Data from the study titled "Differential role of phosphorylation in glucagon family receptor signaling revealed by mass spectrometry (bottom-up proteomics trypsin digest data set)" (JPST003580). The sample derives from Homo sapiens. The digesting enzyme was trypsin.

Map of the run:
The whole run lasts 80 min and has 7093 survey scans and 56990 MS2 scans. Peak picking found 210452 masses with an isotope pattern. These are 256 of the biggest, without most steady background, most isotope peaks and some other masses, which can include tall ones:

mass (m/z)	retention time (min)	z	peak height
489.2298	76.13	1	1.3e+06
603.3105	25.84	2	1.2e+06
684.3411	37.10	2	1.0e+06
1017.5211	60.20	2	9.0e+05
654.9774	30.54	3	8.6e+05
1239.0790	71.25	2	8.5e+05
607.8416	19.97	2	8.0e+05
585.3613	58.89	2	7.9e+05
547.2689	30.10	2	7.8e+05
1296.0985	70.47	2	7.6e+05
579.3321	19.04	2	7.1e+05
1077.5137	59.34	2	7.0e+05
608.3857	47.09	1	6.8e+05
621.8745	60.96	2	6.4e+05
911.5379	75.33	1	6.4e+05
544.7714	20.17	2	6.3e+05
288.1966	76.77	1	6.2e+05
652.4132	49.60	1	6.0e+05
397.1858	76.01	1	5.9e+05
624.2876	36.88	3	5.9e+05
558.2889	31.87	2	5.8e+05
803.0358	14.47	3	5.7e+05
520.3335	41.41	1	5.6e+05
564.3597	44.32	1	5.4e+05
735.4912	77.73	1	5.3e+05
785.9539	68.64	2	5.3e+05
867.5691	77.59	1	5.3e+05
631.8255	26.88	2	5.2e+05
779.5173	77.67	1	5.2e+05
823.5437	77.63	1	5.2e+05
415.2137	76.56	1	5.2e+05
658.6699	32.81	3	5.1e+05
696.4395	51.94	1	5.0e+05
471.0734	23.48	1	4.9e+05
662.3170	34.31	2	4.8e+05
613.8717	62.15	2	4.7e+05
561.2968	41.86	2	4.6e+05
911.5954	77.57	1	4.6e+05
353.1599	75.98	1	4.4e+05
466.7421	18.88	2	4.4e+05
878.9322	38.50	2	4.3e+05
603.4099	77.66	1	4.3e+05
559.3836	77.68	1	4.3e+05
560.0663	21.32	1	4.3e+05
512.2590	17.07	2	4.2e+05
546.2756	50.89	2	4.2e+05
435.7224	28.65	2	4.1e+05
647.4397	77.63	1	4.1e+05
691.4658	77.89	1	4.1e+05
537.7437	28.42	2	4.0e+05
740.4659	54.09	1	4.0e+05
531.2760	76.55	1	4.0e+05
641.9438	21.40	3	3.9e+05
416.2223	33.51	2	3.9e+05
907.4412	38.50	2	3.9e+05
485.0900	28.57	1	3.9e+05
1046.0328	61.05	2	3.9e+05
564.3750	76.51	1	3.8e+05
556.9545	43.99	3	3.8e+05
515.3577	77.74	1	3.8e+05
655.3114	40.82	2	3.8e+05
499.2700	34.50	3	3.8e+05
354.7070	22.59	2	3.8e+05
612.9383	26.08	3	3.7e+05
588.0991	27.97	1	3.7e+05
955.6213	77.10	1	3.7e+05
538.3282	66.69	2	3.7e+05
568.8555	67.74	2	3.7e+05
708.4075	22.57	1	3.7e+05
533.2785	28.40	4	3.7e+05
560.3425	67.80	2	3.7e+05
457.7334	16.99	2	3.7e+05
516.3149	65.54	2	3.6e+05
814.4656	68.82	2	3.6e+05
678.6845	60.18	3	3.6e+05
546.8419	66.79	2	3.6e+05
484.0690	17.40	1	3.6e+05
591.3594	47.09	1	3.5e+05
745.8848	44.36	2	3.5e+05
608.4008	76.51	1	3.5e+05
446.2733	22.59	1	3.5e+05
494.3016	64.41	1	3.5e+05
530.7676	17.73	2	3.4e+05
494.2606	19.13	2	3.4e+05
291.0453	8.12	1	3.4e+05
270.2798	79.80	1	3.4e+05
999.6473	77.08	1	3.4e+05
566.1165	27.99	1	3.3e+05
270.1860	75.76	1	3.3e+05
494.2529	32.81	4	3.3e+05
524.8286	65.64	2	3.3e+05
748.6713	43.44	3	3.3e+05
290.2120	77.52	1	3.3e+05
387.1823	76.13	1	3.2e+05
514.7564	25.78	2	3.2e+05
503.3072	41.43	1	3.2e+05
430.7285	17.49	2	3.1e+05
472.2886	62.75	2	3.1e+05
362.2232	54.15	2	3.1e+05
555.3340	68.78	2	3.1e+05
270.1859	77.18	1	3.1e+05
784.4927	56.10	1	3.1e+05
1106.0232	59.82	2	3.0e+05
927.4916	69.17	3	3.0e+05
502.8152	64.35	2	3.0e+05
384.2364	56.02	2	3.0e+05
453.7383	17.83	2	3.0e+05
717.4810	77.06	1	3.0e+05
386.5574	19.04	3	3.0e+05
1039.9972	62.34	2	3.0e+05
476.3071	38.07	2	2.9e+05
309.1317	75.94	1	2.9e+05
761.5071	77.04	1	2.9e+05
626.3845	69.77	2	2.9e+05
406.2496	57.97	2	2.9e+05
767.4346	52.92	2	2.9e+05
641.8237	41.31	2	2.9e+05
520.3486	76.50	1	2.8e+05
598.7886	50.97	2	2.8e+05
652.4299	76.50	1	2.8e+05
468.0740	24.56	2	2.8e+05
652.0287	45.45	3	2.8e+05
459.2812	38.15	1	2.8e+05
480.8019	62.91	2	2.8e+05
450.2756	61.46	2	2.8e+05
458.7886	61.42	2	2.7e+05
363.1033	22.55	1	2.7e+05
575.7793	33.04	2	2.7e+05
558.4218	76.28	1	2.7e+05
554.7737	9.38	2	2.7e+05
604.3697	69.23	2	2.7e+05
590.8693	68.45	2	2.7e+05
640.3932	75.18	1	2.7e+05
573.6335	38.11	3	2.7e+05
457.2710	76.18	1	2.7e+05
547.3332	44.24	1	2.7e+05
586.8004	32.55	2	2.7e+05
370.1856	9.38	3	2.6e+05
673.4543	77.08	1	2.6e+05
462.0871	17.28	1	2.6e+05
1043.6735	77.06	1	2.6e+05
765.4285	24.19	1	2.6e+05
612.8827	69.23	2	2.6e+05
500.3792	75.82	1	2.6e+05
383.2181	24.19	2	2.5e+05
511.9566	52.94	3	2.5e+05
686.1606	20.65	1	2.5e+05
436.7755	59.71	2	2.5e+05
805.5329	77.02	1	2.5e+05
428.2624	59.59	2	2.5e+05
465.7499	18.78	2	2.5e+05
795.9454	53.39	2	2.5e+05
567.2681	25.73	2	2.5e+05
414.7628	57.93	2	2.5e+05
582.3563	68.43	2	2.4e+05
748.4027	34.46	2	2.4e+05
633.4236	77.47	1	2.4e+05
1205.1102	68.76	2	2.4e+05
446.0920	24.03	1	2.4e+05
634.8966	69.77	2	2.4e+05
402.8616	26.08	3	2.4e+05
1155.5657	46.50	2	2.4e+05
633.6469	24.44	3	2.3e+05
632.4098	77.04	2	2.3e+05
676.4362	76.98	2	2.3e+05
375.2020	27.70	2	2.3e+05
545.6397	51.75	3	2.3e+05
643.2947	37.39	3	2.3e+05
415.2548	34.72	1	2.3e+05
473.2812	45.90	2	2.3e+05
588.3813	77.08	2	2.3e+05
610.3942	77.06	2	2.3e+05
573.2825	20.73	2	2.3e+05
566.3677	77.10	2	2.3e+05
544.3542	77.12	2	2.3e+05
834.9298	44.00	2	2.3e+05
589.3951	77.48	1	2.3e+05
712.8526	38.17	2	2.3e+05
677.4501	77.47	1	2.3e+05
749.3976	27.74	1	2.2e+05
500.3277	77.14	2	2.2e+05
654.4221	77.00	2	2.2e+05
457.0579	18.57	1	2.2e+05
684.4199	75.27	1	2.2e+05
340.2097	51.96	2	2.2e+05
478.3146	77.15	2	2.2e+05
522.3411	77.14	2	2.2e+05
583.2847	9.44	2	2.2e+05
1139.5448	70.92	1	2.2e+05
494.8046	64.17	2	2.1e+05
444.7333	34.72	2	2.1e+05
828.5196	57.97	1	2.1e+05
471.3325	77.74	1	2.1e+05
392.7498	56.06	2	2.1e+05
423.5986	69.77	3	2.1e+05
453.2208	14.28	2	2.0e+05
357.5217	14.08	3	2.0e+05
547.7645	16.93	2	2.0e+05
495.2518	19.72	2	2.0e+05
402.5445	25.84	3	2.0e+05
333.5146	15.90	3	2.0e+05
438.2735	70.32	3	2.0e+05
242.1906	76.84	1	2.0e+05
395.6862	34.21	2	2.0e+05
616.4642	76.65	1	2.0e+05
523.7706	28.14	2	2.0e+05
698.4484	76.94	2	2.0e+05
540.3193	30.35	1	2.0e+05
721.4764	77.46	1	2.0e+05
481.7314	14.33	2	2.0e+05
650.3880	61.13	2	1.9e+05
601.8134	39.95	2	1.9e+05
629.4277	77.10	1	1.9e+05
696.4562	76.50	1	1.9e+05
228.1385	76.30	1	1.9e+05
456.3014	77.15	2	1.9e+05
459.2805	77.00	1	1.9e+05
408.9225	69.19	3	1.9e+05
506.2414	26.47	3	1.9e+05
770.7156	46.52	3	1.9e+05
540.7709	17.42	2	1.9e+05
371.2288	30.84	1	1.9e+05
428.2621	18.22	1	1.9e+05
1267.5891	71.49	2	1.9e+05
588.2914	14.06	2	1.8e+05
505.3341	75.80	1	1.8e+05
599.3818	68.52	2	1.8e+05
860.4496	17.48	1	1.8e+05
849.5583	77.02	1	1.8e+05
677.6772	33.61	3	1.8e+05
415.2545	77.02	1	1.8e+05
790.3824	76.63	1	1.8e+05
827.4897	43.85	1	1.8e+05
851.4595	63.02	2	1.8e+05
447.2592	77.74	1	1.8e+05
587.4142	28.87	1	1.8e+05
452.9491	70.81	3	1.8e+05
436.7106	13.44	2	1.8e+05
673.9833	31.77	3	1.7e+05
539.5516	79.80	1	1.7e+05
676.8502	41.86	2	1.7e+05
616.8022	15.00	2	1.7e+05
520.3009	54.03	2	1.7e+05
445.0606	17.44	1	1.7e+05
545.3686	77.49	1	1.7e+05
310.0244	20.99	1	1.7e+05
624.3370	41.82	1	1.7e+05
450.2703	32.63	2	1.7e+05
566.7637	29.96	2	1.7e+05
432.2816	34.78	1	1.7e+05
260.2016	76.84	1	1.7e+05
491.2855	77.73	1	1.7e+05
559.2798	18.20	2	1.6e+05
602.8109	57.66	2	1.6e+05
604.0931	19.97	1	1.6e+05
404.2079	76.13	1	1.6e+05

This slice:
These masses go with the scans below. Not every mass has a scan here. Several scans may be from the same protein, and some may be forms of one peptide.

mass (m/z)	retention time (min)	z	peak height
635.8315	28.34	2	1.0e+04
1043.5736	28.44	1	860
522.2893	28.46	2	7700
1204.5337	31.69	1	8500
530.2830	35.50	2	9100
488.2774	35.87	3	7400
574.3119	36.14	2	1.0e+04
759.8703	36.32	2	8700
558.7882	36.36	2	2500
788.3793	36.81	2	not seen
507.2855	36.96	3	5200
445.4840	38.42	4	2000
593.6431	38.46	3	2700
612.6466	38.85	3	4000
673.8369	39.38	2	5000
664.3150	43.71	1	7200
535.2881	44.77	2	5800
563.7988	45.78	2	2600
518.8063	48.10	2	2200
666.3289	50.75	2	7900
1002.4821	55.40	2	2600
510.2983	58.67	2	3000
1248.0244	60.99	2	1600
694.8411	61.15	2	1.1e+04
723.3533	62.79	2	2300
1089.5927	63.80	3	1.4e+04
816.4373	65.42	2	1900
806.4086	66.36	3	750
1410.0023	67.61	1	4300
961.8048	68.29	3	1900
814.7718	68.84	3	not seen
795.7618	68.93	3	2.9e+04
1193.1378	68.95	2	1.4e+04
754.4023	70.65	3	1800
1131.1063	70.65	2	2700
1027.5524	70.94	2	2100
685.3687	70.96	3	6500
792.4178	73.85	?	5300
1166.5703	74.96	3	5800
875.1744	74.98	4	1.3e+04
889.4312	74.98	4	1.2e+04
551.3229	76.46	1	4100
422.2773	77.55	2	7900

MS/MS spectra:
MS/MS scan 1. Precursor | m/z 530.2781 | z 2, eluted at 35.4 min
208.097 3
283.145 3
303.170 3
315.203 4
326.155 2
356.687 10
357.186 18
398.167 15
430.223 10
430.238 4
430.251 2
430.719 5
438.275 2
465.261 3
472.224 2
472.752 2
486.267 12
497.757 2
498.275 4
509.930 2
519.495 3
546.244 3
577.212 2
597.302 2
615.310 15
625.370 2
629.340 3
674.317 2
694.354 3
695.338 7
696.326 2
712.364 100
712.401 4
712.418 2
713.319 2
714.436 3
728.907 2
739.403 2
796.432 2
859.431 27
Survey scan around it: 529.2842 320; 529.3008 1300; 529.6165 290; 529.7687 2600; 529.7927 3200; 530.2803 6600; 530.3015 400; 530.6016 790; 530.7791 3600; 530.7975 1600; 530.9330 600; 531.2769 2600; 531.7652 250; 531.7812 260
Match: SLFPEGNPAK (99%)
Explained peaks: 315.203 y3; 356.687 y7^2; 398.167 internal PEGN; 430.223 y8^2; 486.267 y5; 597.302 y6-18; 615.310 y6; 694.354 y7-18; 695.338 y7-17; 712.364 y7; 859.431 y8

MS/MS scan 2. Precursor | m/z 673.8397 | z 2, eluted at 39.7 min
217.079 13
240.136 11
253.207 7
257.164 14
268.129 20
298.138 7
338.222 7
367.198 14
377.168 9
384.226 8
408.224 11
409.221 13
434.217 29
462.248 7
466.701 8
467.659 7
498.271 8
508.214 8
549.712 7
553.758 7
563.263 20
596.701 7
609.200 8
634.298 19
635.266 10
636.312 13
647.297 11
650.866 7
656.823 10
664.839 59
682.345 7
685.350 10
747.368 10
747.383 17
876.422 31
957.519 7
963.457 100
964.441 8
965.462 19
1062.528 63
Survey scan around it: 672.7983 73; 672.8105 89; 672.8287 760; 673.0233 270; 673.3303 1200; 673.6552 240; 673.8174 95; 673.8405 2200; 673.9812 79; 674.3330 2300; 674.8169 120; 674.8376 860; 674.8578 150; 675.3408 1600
Match: [+57.0215]-QVVSELAEC[+57.0215]VR (50%)
Explained peaks: 257.164 a2; 268.129 b2-17; 367.198 b3-17; 384.226 b3; 434.217 y3; 563.263 y4; 634.298 y5; 664.839 p-18^2; 747.383 y6; 876.422 y7; 963.457 y8; 1062.528 y9

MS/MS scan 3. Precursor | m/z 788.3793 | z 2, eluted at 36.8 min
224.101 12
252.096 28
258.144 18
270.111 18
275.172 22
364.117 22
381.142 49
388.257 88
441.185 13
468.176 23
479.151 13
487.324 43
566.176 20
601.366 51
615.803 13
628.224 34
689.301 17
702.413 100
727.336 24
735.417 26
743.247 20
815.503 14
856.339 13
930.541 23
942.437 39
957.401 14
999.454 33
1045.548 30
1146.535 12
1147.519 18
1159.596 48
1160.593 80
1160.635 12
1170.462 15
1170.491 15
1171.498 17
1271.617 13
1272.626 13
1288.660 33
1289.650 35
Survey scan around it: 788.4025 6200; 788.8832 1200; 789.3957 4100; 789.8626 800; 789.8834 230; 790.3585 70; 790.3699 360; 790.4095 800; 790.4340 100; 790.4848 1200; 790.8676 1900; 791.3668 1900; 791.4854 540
Match: [+57.0215]-ETENDDLTNVIQK (70%)
Explained peaks: 258.144 y2-17; 270.111 b2-18; 275.172 y2; 388.257 y3; 487.324 y4; 601.366 y5; 628.224 b5-18; 702.413 y6; 743.247 b6-18; 815.503 y7; 856.339 b7-18; 930.541 y8; 1045.548 y9; 1159.596 y10; 1170.491 b10-18; 1171.498 b10-17; 1271.617 y11-17; 1272.626 y11-17 iso1; 1288.660 y11

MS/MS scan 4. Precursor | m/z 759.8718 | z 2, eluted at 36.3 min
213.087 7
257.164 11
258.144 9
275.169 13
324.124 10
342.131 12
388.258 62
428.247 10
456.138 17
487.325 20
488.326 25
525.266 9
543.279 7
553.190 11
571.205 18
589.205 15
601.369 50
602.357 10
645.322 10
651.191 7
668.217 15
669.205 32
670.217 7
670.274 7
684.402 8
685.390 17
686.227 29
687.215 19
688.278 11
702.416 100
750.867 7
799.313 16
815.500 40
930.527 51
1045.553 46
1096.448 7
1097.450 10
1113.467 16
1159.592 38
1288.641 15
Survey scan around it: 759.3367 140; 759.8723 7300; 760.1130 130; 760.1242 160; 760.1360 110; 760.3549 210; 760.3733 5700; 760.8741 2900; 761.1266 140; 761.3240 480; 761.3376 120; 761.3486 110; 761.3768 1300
Match: ETENDDLTNVIQK (99%)
Explained peaks: 213.087 b2-18; 257.164 y2-18; 258.144 y2-17; 275.169 y2; 342.131 b3-18; 388.258 y3; 487.325 y4; 571.205 b5-18; 589.205 b5; 601.369 y5; 684.402 y6-18; 685.390 y6-17; 686.227 b6-18; 687.215 b6-17; 702.416 y6; 750.867 p-18^2; 799.313 b7-18; 815.500 y7; 930.527 y8; 1045.553 y9; 1113.467 b10-18; 1159.592 y10; 1288.641 y11

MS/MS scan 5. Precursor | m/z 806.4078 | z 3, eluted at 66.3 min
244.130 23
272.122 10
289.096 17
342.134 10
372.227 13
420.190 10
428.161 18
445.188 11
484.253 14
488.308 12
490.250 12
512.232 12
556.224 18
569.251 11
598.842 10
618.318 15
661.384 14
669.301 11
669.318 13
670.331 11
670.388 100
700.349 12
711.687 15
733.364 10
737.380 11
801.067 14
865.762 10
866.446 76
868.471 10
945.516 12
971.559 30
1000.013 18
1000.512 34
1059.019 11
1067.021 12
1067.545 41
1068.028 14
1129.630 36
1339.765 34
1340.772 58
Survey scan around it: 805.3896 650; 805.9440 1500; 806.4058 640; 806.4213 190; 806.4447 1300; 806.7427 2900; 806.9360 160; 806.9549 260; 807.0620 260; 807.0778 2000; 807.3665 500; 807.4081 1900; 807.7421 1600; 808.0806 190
Match: no confident match

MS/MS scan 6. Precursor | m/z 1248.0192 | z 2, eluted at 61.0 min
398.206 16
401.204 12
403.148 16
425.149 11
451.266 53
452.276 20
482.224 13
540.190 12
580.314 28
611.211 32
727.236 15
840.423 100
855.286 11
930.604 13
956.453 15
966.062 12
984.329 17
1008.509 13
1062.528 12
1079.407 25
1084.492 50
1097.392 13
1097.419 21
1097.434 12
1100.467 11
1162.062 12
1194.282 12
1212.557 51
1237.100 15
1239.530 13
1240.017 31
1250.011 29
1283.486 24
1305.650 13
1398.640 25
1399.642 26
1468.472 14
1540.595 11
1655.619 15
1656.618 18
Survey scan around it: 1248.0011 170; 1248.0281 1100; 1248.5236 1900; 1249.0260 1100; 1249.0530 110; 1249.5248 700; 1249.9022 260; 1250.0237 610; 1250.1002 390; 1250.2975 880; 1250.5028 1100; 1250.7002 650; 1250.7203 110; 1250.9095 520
Match: C[+57.0215]YTDADEELWQEDPYEYIR (99%)
Explained peaks: 403.148 internal TDAD; 425.149 b3; 451.266 y3; 580.314 y4; 611.211 b5; 840.423 y6; 855.286 b7; 984.329 b8; 1079.407 b9-18; 1084.492 y8; 1097.419 b9; 1212.557 y9; 1239.530 p-17^2; 1283.486 b10; 1398.640 y10; 1399.642 y10 iso1; 1540.595 b12; 1655.619 b13; 1656.618 b13 iso1

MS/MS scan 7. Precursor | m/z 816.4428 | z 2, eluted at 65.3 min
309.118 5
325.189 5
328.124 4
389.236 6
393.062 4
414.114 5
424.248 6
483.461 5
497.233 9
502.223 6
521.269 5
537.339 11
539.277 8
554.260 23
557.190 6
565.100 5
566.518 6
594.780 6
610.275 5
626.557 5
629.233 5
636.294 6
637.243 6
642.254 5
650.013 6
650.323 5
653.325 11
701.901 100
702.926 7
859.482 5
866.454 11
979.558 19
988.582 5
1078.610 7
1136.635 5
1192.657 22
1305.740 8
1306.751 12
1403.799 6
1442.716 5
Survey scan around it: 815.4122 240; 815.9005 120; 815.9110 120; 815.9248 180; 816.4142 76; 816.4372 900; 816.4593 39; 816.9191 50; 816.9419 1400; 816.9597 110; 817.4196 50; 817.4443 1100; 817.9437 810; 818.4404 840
Match: [+57.0215]-GDPLGGVISNYLLEK (70%)
Explained peaks: 309.118 b3-18; 325.189 internal PLGG; 389.236 y3; 497.233 b5; 537.339 internal PLGGVI; 554.260 b6; 653.325 b7; 701.901 y13^2; 866.454 y7; 979.558 y8; 1078.610 y9; 1192.657 y11; 1305.740 y12; 1306.751 y12 iso1

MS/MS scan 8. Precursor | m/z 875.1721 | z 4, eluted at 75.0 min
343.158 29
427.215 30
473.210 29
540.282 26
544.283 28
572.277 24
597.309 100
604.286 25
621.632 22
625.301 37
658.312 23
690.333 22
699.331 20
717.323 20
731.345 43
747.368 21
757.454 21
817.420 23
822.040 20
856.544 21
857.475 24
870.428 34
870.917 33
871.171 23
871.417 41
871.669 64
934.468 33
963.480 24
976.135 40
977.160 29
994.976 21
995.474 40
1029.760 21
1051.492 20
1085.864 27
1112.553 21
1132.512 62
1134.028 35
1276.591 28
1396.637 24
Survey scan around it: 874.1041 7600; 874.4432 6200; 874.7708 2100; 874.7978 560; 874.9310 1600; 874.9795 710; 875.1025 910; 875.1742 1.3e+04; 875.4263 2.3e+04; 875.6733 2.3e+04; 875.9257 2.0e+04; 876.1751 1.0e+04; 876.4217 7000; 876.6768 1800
Match: FPNNVEPVTNHFITQWLNDVDC[+57.0215]FLGLHDR (90%)
Explained peaks: 343.158 internal NVE; 427.215 internal EPVT; 473.210 b4; 540.282 y4; 544.283 a5; 572.277 b5; 597.309 y5; 625.301 b11^2; 690.333 b12-17^2; 857.475 y7; 870.917 p-17^4; 871.171 p-17^4 iso1; 871.417 y14-18^2; 976.135 y24^3; 994.976 y16^2; 995.474 y16^2 iso1; 1051.492 y17^2; 1112.553 b10; 1132.512 y9; 1134.028 b19^2; 1396.637 b12

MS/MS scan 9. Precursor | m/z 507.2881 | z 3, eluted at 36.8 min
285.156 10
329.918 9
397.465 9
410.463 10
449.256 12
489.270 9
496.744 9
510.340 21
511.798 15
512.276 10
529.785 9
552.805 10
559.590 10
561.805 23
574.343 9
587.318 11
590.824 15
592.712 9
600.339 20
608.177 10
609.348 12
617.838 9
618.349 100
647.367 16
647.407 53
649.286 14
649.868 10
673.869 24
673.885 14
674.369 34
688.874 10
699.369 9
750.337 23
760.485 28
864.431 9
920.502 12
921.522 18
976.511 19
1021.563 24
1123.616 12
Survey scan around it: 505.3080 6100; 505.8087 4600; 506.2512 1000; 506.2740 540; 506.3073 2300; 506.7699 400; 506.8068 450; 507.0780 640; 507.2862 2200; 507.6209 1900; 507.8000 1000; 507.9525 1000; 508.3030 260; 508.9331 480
Match: [+57.0215]-VQLTTC[+57.0215]IHHIIK (70%)
Explained peaks: 285.156 b2; 496.744 b8-18^2; 510.340 y4; 552.805 y9-18^2; 561.805 y9^2; 600.339 b5; 609.348 y10-18^2; 618.349 y10^2; 647.407 y5; 673.869 y11-17^2; 674.369 y11-17^2 iso1; 760.485 y6; 920.502 y7; 1021.563 y8

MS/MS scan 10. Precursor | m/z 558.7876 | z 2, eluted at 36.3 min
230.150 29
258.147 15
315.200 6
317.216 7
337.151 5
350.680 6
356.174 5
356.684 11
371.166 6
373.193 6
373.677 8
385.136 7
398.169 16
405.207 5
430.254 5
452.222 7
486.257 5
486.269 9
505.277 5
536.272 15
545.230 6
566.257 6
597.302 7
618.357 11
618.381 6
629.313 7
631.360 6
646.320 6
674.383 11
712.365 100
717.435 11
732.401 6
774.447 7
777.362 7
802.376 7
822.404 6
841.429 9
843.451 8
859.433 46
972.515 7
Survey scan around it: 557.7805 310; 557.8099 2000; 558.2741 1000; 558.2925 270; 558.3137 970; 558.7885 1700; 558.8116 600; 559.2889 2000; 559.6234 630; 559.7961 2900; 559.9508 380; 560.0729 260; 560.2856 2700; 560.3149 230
Compared with scan 1, the neutral mass is about 57.02 Da heavier. Recurring here: scan 1's y3, y5, y7, y7^2 and y8.
Match: [+57.0215]-SLFPEGNPAK (80%)
Explained peaks: 230.150 a2; 258.147 b2; 315.200 y3; 356.684 y7^2; 398.169 internal PEGN; 486.269 y5; 566.257 internal PEGNPA; 597.302 y6-18; 712.365 y7; 802.376 b7; 841.429 y8-18; 859.433 y8; 972.515 y9

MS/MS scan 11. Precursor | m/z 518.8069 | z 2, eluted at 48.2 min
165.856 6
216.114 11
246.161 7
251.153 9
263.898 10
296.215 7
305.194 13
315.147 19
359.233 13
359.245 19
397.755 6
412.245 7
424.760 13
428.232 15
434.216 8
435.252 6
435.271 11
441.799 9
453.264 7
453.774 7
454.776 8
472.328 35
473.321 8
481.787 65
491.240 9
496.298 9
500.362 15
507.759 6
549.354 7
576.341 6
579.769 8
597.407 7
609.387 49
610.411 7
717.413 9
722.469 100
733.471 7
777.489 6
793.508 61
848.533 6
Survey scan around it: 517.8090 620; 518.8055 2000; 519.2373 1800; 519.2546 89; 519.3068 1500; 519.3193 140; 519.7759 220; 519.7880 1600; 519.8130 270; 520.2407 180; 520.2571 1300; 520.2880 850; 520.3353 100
Match: [+57.0215]-WALHILAR (90%)
Explained peaks: 216.114 a1; 246.161 y2; 251.153 internal LH; 305.194 y5^2; 315.147 b2; 359.245 y3; 428.232 b3; 435.271 internal ALHI; 472.328 y4; 609.387 y5; 722.469 y6; 793.508 y7

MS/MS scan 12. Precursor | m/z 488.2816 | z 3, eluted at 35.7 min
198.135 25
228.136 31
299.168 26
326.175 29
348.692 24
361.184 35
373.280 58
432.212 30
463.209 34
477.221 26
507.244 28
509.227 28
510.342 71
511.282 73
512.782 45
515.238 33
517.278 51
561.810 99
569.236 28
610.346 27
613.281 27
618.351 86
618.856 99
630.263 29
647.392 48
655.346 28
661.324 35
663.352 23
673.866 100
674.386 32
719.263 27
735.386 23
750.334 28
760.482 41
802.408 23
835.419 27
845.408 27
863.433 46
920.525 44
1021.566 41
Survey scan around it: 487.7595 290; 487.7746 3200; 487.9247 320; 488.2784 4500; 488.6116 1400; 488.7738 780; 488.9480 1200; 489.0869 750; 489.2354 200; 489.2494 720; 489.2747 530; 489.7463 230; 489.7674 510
Match: VQLTTC[+57.0215]IHHIIK (99%)
Explained peaks: 228.136 b2; 373.280 y3; 510.342 y4; 511.282 y8^2; 561.810 y9^2; 618.351 y10^2; 618.856 y10^2 iso1; 647.392 y5; 673.866 y11-17^2; 760.482 y6; 920.525 y7; 1021.566 y8

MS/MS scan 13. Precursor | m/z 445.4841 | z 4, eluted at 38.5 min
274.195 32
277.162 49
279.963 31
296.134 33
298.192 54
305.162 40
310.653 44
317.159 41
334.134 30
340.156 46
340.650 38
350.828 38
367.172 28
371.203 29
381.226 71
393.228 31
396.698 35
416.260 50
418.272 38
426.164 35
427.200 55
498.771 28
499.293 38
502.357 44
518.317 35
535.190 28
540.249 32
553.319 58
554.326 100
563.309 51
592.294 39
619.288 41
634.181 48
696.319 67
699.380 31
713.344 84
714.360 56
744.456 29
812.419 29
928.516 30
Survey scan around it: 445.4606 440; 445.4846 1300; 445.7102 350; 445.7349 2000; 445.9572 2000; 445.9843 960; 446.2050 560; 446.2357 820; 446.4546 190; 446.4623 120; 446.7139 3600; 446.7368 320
Match: AAHIFNEALVC[+57.0215]HQIR (90%)
Explained peaks: 277.162 y4^2; 393.228 b4; 416.260 y3; 498.771 y8^2; 553.319 y4; 696.319 y5-17; 713.344 y5; 812.419 y6

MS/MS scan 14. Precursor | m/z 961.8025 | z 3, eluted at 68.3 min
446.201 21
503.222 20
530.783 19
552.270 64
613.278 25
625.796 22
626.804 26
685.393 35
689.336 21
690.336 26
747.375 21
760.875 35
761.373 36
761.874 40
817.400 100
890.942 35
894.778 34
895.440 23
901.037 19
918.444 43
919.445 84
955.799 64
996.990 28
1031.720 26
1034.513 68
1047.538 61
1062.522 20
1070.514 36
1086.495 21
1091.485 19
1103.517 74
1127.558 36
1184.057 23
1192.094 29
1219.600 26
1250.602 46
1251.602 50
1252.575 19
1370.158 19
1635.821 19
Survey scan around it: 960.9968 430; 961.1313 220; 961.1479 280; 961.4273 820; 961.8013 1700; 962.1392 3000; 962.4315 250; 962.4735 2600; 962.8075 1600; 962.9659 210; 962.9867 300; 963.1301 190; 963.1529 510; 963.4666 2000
Match: [+57.0215]-SGPFGQLFRPDNFIFGQTGAGNNWAK (65%)
Explained peaks: 446.201 b4; 503.222 b5; 552.270 y11^2; 613.278 b6-18; 625.796 y12^2; 689.336 y6; 747.375 y14-17^2; 760.875 b13^2; 761.373 b13^2 iso1; 761.874 b13^2 iso2; 817.400 y8; 890.942 b15^2; 894.778 y24^3; 918.444 y9; 919.445 b16^2; 955.799 p-18^3; 996.990 y18^2; 1047.538 b9; 1062.522 b19^2; 1070.514 y19^2; 1086.495 y11-17; 1103.517 y11; 1127.558 b10-17; 1219.600 y22^2; 1250.602 y12; 1251.602 y12 iso1; 1370.158 y25^2

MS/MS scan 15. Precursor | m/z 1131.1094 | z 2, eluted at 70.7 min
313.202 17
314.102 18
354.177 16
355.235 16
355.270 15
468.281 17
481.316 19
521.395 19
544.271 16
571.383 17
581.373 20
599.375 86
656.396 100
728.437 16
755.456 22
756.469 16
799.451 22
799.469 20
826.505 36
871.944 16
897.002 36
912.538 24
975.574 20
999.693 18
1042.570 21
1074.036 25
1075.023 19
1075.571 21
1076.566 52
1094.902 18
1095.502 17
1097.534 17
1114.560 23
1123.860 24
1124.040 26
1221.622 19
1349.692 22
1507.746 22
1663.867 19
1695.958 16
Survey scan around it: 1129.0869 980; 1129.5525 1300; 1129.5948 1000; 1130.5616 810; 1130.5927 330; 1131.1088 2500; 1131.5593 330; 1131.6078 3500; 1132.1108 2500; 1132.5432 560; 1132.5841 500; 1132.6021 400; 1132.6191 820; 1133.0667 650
Match: LVVSSLEALESC[+57.0215]FAVGPIIEK (90%)
Explained peaks: 468.281 b5-18; 571.383 a6; 581.373 b6-18; 599.375 b6; 656.396 y6; 755.456 y7; 799.451 b8; 826.505 y8; 912.538 b9; 1349.692 y12

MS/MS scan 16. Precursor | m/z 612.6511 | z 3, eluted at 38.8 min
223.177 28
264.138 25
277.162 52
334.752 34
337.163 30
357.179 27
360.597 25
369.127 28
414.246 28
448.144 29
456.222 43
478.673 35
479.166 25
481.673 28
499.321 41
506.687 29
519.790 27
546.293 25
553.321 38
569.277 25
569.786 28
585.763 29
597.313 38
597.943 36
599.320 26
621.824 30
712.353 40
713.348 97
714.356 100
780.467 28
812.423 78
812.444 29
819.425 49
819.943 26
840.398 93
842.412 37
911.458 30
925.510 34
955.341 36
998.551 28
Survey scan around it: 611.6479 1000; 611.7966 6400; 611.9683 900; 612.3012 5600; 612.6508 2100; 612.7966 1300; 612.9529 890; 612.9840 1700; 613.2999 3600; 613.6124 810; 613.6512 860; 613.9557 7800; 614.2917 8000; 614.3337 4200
Match: AAH[+57.0215]IFNEALVC[+57.0215]HQIR (35%); else [+57.0215]-AAHIFNEALVC[+57.0215]HQIR (30%)
Too few site-determining ions to place the modification firmly.
Explained peaks (best match): 277.162 y4^2; 337.163 b3; 357.179 y5^2; 456.222 b8^2; 553.321 y4; 597.313 b5; 713.348 y5; 812.423 y6; 840.398 b7; 925.510 y7

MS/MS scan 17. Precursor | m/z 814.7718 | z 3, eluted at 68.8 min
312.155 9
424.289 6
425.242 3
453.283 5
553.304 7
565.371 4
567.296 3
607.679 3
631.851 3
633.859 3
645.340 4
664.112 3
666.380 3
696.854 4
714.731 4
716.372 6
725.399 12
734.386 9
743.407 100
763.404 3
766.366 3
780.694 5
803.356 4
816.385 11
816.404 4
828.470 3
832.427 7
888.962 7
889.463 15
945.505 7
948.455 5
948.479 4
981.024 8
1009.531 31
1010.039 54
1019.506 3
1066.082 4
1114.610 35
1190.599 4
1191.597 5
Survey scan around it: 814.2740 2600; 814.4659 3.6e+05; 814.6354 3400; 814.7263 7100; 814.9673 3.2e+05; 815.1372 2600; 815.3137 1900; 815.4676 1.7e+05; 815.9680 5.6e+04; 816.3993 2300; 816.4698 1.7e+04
Match: DVPIGAIIC[+57.0215]ITVGK[+57.0215]PEDIEAFK (20%); else DVPIGAIIC[+57.0215]ITVGKPED[+57.0215]IEAFK (5%); else DVPIGAIIC[+57.0215]ITVGKPE[+57.0215]DIEAFK (5%); else DVPIGAIIC[+57.0215]ITVGKPEDIE[+57.0215]AFK (5%)
Too few site-determining ions to place the modification firmly.
Explained peaks (best match): 312.155 b3; 425.242 b4; 553.304 b6; 565.371 internal PIGAII; 567.296 y9^2; 645.340 y11^2; 666.380 b7; 743.407 y13-18^2; 832.427 y14^2; 888.962 y15^2; 889.463 y15^2 iso1; 945.505 y16^2; 948.479 y8; 981.024 y17^2; 1009.531 y18^2; 1010.039 y18^2 iso1; 1066.082 y19^2; 1114.610 y20^2; 1190.599 y10; 1191.597 y10 iso1

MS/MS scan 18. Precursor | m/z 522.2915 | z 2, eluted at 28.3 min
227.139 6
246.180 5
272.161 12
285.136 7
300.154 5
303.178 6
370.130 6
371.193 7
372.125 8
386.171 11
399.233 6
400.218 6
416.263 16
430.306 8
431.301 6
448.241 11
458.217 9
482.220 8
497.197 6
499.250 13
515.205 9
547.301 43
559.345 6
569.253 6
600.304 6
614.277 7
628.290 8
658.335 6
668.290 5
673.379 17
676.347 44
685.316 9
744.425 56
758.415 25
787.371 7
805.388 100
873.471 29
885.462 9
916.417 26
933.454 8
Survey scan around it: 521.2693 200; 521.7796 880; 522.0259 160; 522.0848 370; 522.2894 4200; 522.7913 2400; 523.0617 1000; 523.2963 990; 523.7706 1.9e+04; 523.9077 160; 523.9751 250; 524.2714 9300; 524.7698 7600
Match: [+57.0215]-IEANEALVK (85%)
Explained peaks: 246.180 y2; 272.161 a2; 300.154 b2; 371.193 b3; 430.306 y4; 559.345 y5; 614.277 b5; 668.290 b6-17; 673.379 y6; 685.316 b6; 744.425 y7; 873.471 y8

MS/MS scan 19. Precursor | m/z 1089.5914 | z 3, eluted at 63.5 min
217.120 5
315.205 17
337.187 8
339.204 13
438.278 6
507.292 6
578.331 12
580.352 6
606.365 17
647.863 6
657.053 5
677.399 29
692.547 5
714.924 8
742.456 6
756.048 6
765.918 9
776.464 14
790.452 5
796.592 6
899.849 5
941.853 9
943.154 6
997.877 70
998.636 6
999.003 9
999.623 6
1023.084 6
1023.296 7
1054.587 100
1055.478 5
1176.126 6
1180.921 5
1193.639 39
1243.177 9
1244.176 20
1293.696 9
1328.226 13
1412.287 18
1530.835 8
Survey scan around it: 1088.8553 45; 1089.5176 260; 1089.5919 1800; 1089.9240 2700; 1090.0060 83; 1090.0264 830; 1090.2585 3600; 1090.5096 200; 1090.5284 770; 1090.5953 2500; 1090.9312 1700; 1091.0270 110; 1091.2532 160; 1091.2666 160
Match: VAPAPAAVVPPTGPGMAPVPTGVFTD[+57.0215]IPISNIR (20%); else VAPAPAAVVPPTGPGM[+57.0215]APVPTGVFTDIPISNIR (10%)
Too few site-determining ions to place the modification firmly.
Explained peaks (best match): 339.204 b4; 507.292 b6; 578.331 b7; 677.399 b8; 776.464 b9

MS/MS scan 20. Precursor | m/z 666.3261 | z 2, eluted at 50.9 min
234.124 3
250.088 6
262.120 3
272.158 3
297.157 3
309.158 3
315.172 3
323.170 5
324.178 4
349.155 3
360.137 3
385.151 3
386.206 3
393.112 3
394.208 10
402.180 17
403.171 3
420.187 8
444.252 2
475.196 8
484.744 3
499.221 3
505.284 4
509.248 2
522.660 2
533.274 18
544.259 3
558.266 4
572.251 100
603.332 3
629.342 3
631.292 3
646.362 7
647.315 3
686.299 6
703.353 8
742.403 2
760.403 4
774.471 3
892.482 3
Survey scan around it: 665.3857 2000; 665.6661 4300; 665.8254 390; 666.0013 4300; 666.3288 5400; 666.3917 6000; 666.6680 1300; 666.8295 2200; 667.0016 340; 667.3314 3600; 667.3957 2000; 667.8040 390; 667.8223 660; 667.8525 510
Match: NFSAIINPPQAC[+57.0215] (99%)
Explained peaks: 234.124 a2; 250.088 y2; 262.120 b2; 297.157 internal PQA; 309.158 internal NPP; 349.155 b3; 360.137 y3-18; 394.208 internal PPQA; 402.180 b4-18; 420.187 b4; 475.196 y4; 533.274 b5; 572.251 y5; 629.342 b6-17; 646.362 b6; 686.299 y6; 760.403 b7

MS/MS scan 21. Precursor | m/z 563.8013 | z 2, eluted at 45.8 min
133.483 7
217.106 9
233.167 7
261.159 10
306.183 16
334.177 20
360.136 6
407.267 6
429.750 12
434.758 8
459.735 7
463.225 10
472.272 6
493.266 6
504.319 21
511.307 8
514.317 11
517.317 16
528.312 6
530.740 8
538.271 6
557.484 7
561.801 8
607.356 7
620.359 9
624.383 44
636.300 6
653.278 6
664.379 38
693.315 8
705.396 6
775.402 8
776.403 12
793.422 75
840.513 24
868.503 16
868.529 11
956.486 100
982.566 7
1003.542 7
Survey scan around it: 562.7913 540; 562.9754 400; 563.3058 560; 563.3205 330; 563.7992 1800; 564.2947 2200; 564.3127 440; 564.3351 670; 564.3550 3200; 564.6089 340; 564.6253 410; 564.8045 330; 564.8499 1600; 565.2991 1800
Match: [+57.0215]-IYEFTLQR (80%)
Explained peaks: 306.183 a2; 334.177 b2; 664.379 y5; 776.403 y6-17; 793.422 y6; 956.486 y7

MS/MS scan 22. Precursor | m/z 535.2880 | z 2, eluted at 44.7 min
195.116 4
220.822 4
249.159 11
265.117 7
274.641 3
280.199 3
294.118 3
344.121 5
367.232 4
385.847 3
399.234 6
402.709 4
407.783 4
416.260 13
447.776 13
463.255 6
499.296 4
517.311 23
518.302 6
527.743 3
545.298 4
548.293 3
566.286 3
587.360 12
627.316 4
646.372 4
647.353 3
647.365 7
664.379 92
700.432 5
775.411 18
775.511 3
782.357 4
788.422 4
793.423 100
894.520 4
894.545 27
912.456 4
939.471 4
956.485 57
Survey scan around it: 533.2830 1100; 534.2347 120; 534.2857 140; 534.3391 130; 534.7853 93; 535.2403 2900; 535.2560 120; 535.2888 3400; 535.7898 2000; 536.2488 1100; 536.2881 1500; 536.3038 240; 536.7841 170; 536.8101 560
Match: IYEFTLQR (99%)
Explained peaks: 249.159 a2; 399.234 y3-17; 416.260 y3; 499.296 y4-18; 517.311 y4; 646.372 y5-18; 647.353 y5-17; 664.379 y5; 775.411 y6-18; 793.423 y6; 956.485 y7

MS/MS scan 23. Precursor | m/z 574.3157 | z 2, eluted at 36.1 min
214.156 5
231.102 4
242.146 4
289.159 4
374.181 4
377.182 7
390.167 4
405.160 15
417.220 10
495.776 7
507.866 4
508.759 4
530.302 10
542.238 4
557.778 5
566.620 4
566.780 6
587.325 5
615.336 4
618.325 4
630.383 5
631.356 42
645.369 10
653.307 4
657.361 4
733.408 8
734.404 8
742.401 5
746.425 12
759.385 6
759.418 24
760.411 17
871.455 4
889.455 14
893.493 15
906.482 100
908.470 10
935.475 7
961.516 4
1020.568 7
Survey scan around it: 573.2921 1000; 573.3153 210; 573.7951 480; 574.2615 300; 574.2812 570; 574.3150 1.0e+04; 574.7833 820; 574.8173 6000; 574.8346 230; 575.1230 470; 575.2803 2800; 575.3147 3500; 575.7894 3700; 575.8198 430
Match: [+57.0215]-AIFQTIQNR (65%)
Explained peaks: 214.156 a2; 242.146 b2; 289.159 y2; 377.182 internal FQT; 417.220 y3; 530.302 y4; 618.325 b5; 631.356 y5; 759.418 y6; 889.455 y7-17; 906.482 y7

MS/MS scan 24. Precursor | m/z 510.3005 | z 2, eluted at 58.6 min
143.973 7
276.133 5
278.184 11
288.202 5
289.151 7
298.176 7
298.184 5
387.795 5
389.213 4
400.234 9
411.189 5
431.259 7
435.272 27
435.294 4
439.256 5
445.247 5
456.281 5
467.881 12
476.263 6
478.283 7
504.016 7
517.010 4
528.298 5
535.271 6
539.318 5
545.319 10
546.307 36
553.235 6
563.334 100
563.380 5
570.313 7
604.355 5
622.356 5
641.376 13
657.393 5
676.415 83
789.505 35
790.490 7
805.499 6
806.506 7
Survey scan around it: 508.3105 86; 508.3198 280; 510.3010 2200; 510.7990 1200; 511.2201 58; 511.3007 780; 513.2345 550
Match: ETLIQFLR (99%)
Explained peaks: 276.133 internal QF; 288.202 y2; 435.272 y3; 439.256 b4-18; 456.281 internal TLIQ; 545.319 y4-18; 546.307 y4-17; 563.334 y4; 676.415 y5; 789.505 y6

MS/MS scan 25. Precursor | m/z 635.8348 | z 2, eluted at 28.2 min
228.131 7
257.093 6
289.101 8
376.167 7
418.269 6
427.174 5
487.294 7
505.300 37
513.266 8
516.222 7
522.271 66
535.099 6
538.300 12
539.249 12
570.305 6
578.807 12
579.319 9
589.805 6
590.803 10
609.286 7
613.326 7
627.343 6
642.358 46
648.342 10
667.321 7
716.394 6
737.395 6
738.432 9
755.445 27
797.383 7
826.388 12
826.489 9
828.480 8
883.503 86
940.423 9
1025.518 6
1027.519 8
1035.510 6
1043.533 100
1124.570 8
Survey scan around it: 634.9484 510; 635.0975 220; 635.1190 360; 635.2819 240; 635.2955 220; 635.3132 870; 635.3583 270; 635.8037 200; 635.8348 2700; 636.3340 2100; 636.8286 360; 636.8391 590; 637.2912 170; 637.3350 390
Match: [+57.0215]-GLC[+57.0215]GAIHSSIAK (75%)
Explained peaks: 228.131 b2; 418.269 y4; 427.174 b4-18; 487.294 y5-18; 505.300 y5; 513.266 y10-18^2; 516.222 b5; 522.271 y10^2; 570.305 y11-17^2; 578.807 y11^2; 642.358 y6; 755.445 y7; 826.489 y8; 883.503 y9; 940.423 b9; 1025.518 y10-18; 1035.510 b10-18; 1043.533 y10; 1124.570 b11

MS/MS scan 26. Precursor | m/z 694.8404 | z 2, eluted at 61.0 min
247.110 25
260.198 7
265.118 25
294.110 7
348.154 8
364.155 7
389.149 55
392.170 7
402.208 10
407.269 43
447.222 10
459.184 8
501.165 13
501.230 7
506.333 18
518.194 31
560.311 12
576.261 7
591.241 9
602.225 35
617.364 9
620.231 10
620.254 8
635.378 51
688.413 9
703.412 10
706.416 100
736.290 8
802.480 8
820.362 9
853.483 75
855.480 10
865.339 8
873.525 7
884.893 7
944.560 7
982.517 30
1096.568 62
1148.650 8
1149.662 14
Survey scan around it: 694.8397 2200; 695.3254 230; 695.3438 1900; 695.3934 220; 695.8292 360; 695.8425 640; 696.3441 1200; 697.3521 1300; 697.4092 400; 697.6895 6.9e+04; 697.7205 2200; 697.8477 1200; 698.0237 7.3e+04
Match: EYNEFAEVFLK (99%)
Explained peaks: 260.198 y2; 265.118 a2; 348.154 internal EFA; 389.149 b3-18; 407.269 y3; 447.222 internal FAEV; 506.333 y4; 518.194 b4-18; 617.364 y5-18; 635.378 y5; 688.413 y6-18; 706.416 y6; 736.290 b6-18; 853.483 y7; 865.339 b7-18; 982.517 y8; 1096.568 y9

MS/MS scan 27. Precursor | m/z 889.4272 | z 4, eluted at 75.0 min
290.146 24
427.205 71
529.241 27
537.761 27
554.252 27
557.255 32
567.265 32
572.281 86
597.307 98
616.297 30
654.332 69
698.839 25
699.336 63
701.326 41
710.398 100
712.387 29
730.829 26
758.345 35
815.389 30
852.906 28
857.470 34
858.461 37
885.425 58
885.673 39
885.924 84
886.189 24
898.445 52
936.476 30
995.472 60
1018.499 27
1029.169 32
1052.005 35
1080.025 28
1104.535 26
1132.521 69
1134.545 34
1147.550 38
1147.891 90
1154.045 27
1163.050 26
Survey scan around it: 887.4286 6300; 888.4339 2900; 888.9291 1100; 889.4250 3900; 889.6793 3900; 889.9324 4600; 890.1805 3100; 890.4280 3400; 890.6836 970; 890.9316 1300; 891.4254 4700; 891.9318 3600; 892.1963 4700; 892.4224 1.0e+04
Match: unknown

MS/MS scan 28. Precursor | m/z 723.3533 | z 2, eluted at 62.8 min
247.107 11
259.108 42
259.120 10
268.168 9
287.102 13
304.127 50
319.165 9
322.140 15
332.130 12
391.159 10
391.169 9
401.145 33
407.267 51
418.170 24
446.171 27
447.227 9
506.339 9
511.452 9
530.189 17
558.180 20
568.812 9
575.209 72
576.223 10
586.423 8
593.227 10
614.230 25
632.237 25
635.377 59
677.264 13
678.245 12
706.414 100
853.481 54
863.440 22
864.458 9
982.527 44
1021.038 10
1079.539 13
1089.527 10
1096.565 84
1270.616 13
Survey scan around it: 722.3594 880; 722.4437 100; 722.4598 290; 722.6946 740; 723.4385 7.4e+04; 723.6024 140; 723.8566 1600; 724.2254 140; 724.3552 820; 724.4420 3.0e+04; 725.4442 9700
Match: E[+57.0215]YNEFAEVFLK (35%); else [+57.0215]-EYNEFAEVFLK (15%)
Too few site-determining ions to place the modification firmly.
Explained peaks (best match): 322.140 a2; 332.130 b2-18; 391.159 internal NEF; 407.267 y3; 446.171 b3-18; 447.227 internal FAEV; 506.339 y4; 575.209 b4-18; 593.227 b4; 635.377 y5; 706.414 y6; 853.481 y7; 982.527 y8; 1079.539 y9-17; 1096.565 y9

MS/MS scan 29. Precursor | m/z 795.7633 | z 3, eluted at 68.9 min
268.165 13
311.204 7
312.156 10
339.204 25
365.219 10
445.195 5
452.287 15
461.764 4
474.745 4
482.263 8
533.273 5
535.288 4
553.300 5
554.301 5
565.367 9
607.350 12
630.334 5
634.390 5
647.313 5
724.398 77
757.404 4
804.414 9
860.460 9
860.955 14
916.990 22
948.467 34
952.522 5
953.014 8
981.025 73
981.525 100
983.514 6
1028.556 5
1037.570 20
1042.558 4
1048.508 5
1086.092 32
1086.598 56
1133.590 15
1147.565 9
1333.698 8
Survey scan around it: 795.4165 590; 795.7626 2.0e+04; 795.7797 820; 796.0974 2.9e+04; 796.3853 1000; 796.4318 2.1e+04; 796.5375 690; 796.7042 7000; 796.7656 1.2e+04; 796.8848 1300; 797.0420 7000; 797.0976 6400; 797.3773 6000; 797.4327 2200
Match: DVPIGAIIC[+57.0215]ITVGKPEDIEAFK (99%)
Explained peaks: 268.165 internal PIG; 312.156 b3; 339.204 internal PIGA; 365.219 y3; 452.287 internal PIGAI; 474.745 y8^2; 482.263 b5; 535.288 b6-18; 553.300 b6; 607.350 y5; 724.398 y20^3; 860.460 y15^2; 860.955 y15^2 iso1; 916.990 y16^2; 948.467 y8; 952.522 y17^2; 981.025 y18^2; 981.525 y18^2 iso1; 1028.556 y19-18^2; 1037.570 y19^2; 1086.092 y20^2; 1086.598 y20^2 iso1; 1133.590 y10; 1333.698 y12

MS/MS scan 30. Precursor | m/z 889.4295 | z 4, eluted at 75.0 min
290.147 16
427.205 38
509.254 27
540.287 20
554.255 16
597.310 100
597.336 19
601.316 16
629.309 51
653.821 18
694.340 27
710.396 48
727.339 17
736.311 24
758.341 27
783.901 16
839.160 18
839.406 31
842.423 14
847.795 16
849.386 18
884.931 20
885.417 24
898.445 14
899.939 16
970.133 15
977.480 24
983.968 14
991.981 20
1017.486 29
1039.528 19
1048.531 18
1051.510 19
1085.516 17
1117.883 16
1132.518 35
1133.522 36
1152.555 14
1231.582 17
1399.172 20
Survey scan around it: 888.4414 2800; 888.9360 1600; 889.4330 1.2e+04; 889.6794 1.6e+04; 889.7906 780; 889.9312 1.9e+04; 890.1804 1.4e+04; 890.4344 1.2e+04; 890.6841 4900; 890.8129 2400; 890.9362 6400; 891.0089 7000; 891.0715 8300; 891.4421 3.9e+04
Relative to scan 8, the neutral mass is about 57.03 Da heavier. Recurring here: that scan's y4, y5, y9 and y17^2. Moved by the same mass, divided by the ion's charge: scan 8's b5 to 629.309, b11^2 to 653.821.
Match: [+57.0215]-FPNNVEPVTNHFITQWLNDVDC[+57.0215]FLGLHDR (65%)
Explained peaks: 290.147 y2; 427.205 y3; 509.254 y8^2; 540.287 y4; 554.255 internal PNNVE; 597.310 y5; 629.309 b5; 653.821 b11^2; 710.396 y6; 727.339 b12^2; 758.341 b6; 783.901 b13^2; 884.931 p-18^4; 898.445 b15^2; 1017.486 y8; 1039.528 b17-17^2; 1051.510 y17^2; 1132.518 y9; 1133.522 y9 iso1; 1231.582 y10; 1399.172 y23^2

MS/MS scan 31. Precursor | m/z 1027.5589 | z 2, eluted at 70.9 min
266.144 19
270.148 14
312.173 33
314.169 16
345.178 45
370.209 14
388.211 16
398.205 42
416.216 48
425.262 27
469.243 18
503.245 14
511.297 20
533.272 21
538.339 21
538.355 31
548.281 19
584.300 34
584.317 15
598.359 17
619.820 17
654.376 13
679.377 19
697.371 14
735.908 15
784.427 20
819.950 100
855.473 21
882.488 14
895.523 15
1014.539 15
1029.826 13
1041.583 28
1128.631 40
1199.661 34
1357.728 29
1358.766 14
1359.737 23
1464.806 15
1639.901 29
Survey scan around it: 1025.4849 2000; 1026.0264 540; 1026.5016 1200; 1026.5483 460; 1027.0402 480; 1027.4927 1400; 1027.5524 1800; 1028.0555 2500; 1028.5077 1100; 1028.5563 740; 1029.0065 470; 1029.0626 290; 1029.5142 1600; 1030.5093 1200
Match: SSLGAPAISAASFLQDLIHR (99%)
Explained peaks: 270.148 b3-18; 312.173 y2; 345.178 b4; 398.205 b5-18; 416.216 b5; 425.262 y3; 538.339 y4; 584.300 b7; 679.377 y12^2; 735.908 y13^2; 784.427 b9; 819.950 y15^2; 855.473 b10; 1041.583 y8; 1128.631 y9; 1199.661 y10; 1357.728 y12

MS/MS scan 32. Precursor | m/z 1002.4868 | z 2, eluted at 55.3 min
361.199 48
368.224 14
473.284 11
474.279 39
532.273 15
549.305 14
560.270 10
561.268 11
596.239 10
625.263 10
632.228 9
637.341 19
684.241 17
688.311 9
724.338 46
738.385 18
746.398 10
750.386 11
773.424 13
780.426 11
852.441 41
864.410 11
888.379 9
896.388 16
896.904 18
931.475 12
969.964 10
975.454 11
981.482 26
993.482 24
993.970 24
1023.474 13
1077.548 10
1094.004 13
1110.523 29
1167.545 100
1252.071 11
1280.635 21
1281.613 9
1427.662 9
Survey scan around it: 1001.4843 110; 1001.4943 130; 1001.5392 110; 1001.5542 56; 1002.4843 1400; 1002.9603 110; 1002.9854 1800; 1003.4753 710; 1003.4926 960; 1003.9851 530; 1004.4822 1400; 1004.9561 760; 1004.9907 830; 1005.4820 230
Match: VLYSNM[+15.9949]LGEENTYLWR (99%)
Explained peaks: 361.199 y2; 474.279 y3; 560.270 b5-17; 637.341 y4; 724.338 b6; 738.385 y5; 773.424 b7-64; 852.441 y6; 864.410 y14-64^2; 896.388 y14^2; 981.482 y7; 993.482 p-18^2; 993.970 p-17^2; 1023.474 b9; 1110.523 y8; 1167.545 y9; 1280.635 y10; 1427.662 y11

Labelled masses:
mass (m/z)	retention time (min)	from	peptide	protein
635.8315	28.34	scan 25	[+57.0215]-GLC[+57.0215]GAIHSSIAK (uncertain)	ATP5F1C, if the peptide is right
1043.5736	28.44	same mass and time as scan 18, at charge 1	[+57.0215]-IEANEALVK	ATP5F1D
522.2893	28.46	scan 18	[+57.0215]-IEANEALVK	ATP5F1D
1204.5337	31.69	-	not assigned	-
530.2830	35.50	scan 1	SLFPEGNPAK	MYO1B
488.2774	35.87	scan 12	VQLTTC[+57.0215]IHHIIK	IPO7
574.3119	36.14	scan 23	[+57.0215]-AIFQTIQNR (uncertain)	IPO7, if the peptide is right
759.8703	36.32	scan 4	ETENDDLTNVIQK	IPO7
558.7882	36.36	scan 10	[+57.0215]-SLFPEGNPAK (uncertain)	MYO1B, if the peptide is right
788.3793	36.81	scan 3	[+57.0215]-ETENDDLTNVIQK (uncertain)	IPO7, if the peptide is right
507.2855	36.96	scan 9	[+57.0215]-VQLTTC[+57.0215]IHHIIK (uncertain)	IPO7, if the peptide is right
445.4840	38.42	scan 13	AAHIFNEALVC[+57.0215]HQIR	MYO1B
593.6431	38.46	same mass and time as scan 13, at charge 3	AAHIFNEALVC[+57.0215]HQIR	MYO1B
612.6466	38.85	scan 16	AAH[+57.0215]IFNEALVC[+57.0215]HQIR (only a guess)	MYO1B, if the peptide is right
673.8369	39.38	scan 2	[+57.0215]-QVVSELAEC[+57.0215]VR (only a guess)	GEMIN4, if the peptide is right
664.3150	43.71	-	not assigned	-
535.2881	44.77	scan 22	IYEFTLQR	MYO1B
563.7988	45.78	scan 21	[+57.0215]-IYEFTLQR (uncertain)	MYO1B, if the peptide is right
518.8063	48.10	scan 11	[+57.0215]-WALHILAR	IPO7
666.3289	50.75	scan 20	NFSAIINPPQAC[+57.0215]	DLAT
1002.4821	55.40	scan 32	VLYSNM[+15.9949]LGEENTYLWR	SLC25A3 (or a close relative)
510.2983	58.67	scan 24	ETLIQFLR	UBR4
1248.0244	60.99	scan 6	C[+57.0215]YTDADEELWQEDPYEYIR	IPO7
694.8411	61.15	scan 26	EYNEFAEVFLK	IPO7
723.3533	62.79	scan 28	E[+57.0215]YNEFAEVFLK (only a guess)	IPO7, if the peptide is right
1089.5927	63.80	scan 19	VAPAPAAVVPPTGPGMAPVPTGVFTD[+57.0215]IPISNIR (only a guess)	DLAT, if the peptide is right
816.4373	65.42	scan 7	[+57.0215]-GDPLGGVISNYLLEK (uncertain)	MYO1B, if the peptide is right
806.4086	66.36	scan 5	not assigned	-
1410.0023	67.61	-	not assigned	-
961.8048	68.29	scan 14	[+57.0215]-SGPFGQLFRPDNFIFGQTGAGNNWAK (uncertain)	TUBB6, if the peptide is right
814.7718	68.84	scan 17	DVPIGAIIC[+57.0215]ITVGK[+57.0215]PEDIEAFK (only a guess)	DLAT, if the peptide is right
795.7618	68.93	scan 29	DVPIGAIIC[+57.0215]ITVGKPEDIEAFK	DLAT
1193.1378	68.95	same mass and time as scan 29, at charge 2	DVPIGAIIC[+57.0215]ITVGKPEDIEAFK	DLAT
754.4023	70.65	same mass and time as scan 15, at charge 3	LVVSSLEALESC[+57.0215]FAVGPIIEK	UBR4
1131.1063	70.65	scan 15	LVVSSLEALESC[+57.0215]FAVGPIIEK	UBR4
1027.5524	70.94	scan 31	SSLGAPAISAASFLQDLIHR	SLC39A14
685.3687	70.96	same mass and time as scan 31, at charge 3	SSLGAPAISAASFLQDLIHR	SLC39A14
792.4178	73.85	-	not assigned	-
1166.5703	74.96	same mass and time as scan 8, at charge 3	FPNNVEPVTNHFITQWLNDVDC[+57.0215]FLGLHDR	IPO7
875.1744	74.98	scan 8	FPNNVEPVTNHFITQWLNDVDC[+57.0215]FLGLHDR	IPO7
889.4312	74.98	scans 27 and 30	[+57.0215]-FPNNVEPVTNHFITQWLNDVDC[+57.0215]FLGLHDR (uncertain)	IPO7, if the peptide is right
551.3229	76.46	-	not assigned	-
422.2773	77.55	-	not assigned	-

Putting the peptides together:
- Scans 1, 13 and 22: 3 peptides of Unconventional myosin-Ib (MYO1B, O43795). These scans cover residues 552-561, 603-617 and 869-876 of its 1136 residues. Scans 7, 10, 16 and 21 may belong here too.
- Scans 4, 6, 8, 11, 12 and 26: 6 peptides of Importin-7 (IPO7, O95373). These scans cover residues 108-119, 263-270, 284-294, 359-377, 552-564 and 806-834 of its 1038 residues. Scans 3, 9, 23, 28 and 30 may belong here too.
- Scans 15 and 24: 2 peptides of E3 ubiquitin-protein ligase UBR4 (UBR4, Q5T4S7). These scans cover residues 2478-2498 and 3406-3413 of its 5183 residues.
- Scans 20 and 29: 2 peptides of Dihydrolipoyllysine-residue acetyltransferase component of pyruvate dehydrogenase complex, mitochondrial (DLAT, P10515). These scans cover residues 156-177 and 575-586 of its 647 residues. Scans 17 and 19 may belong here too.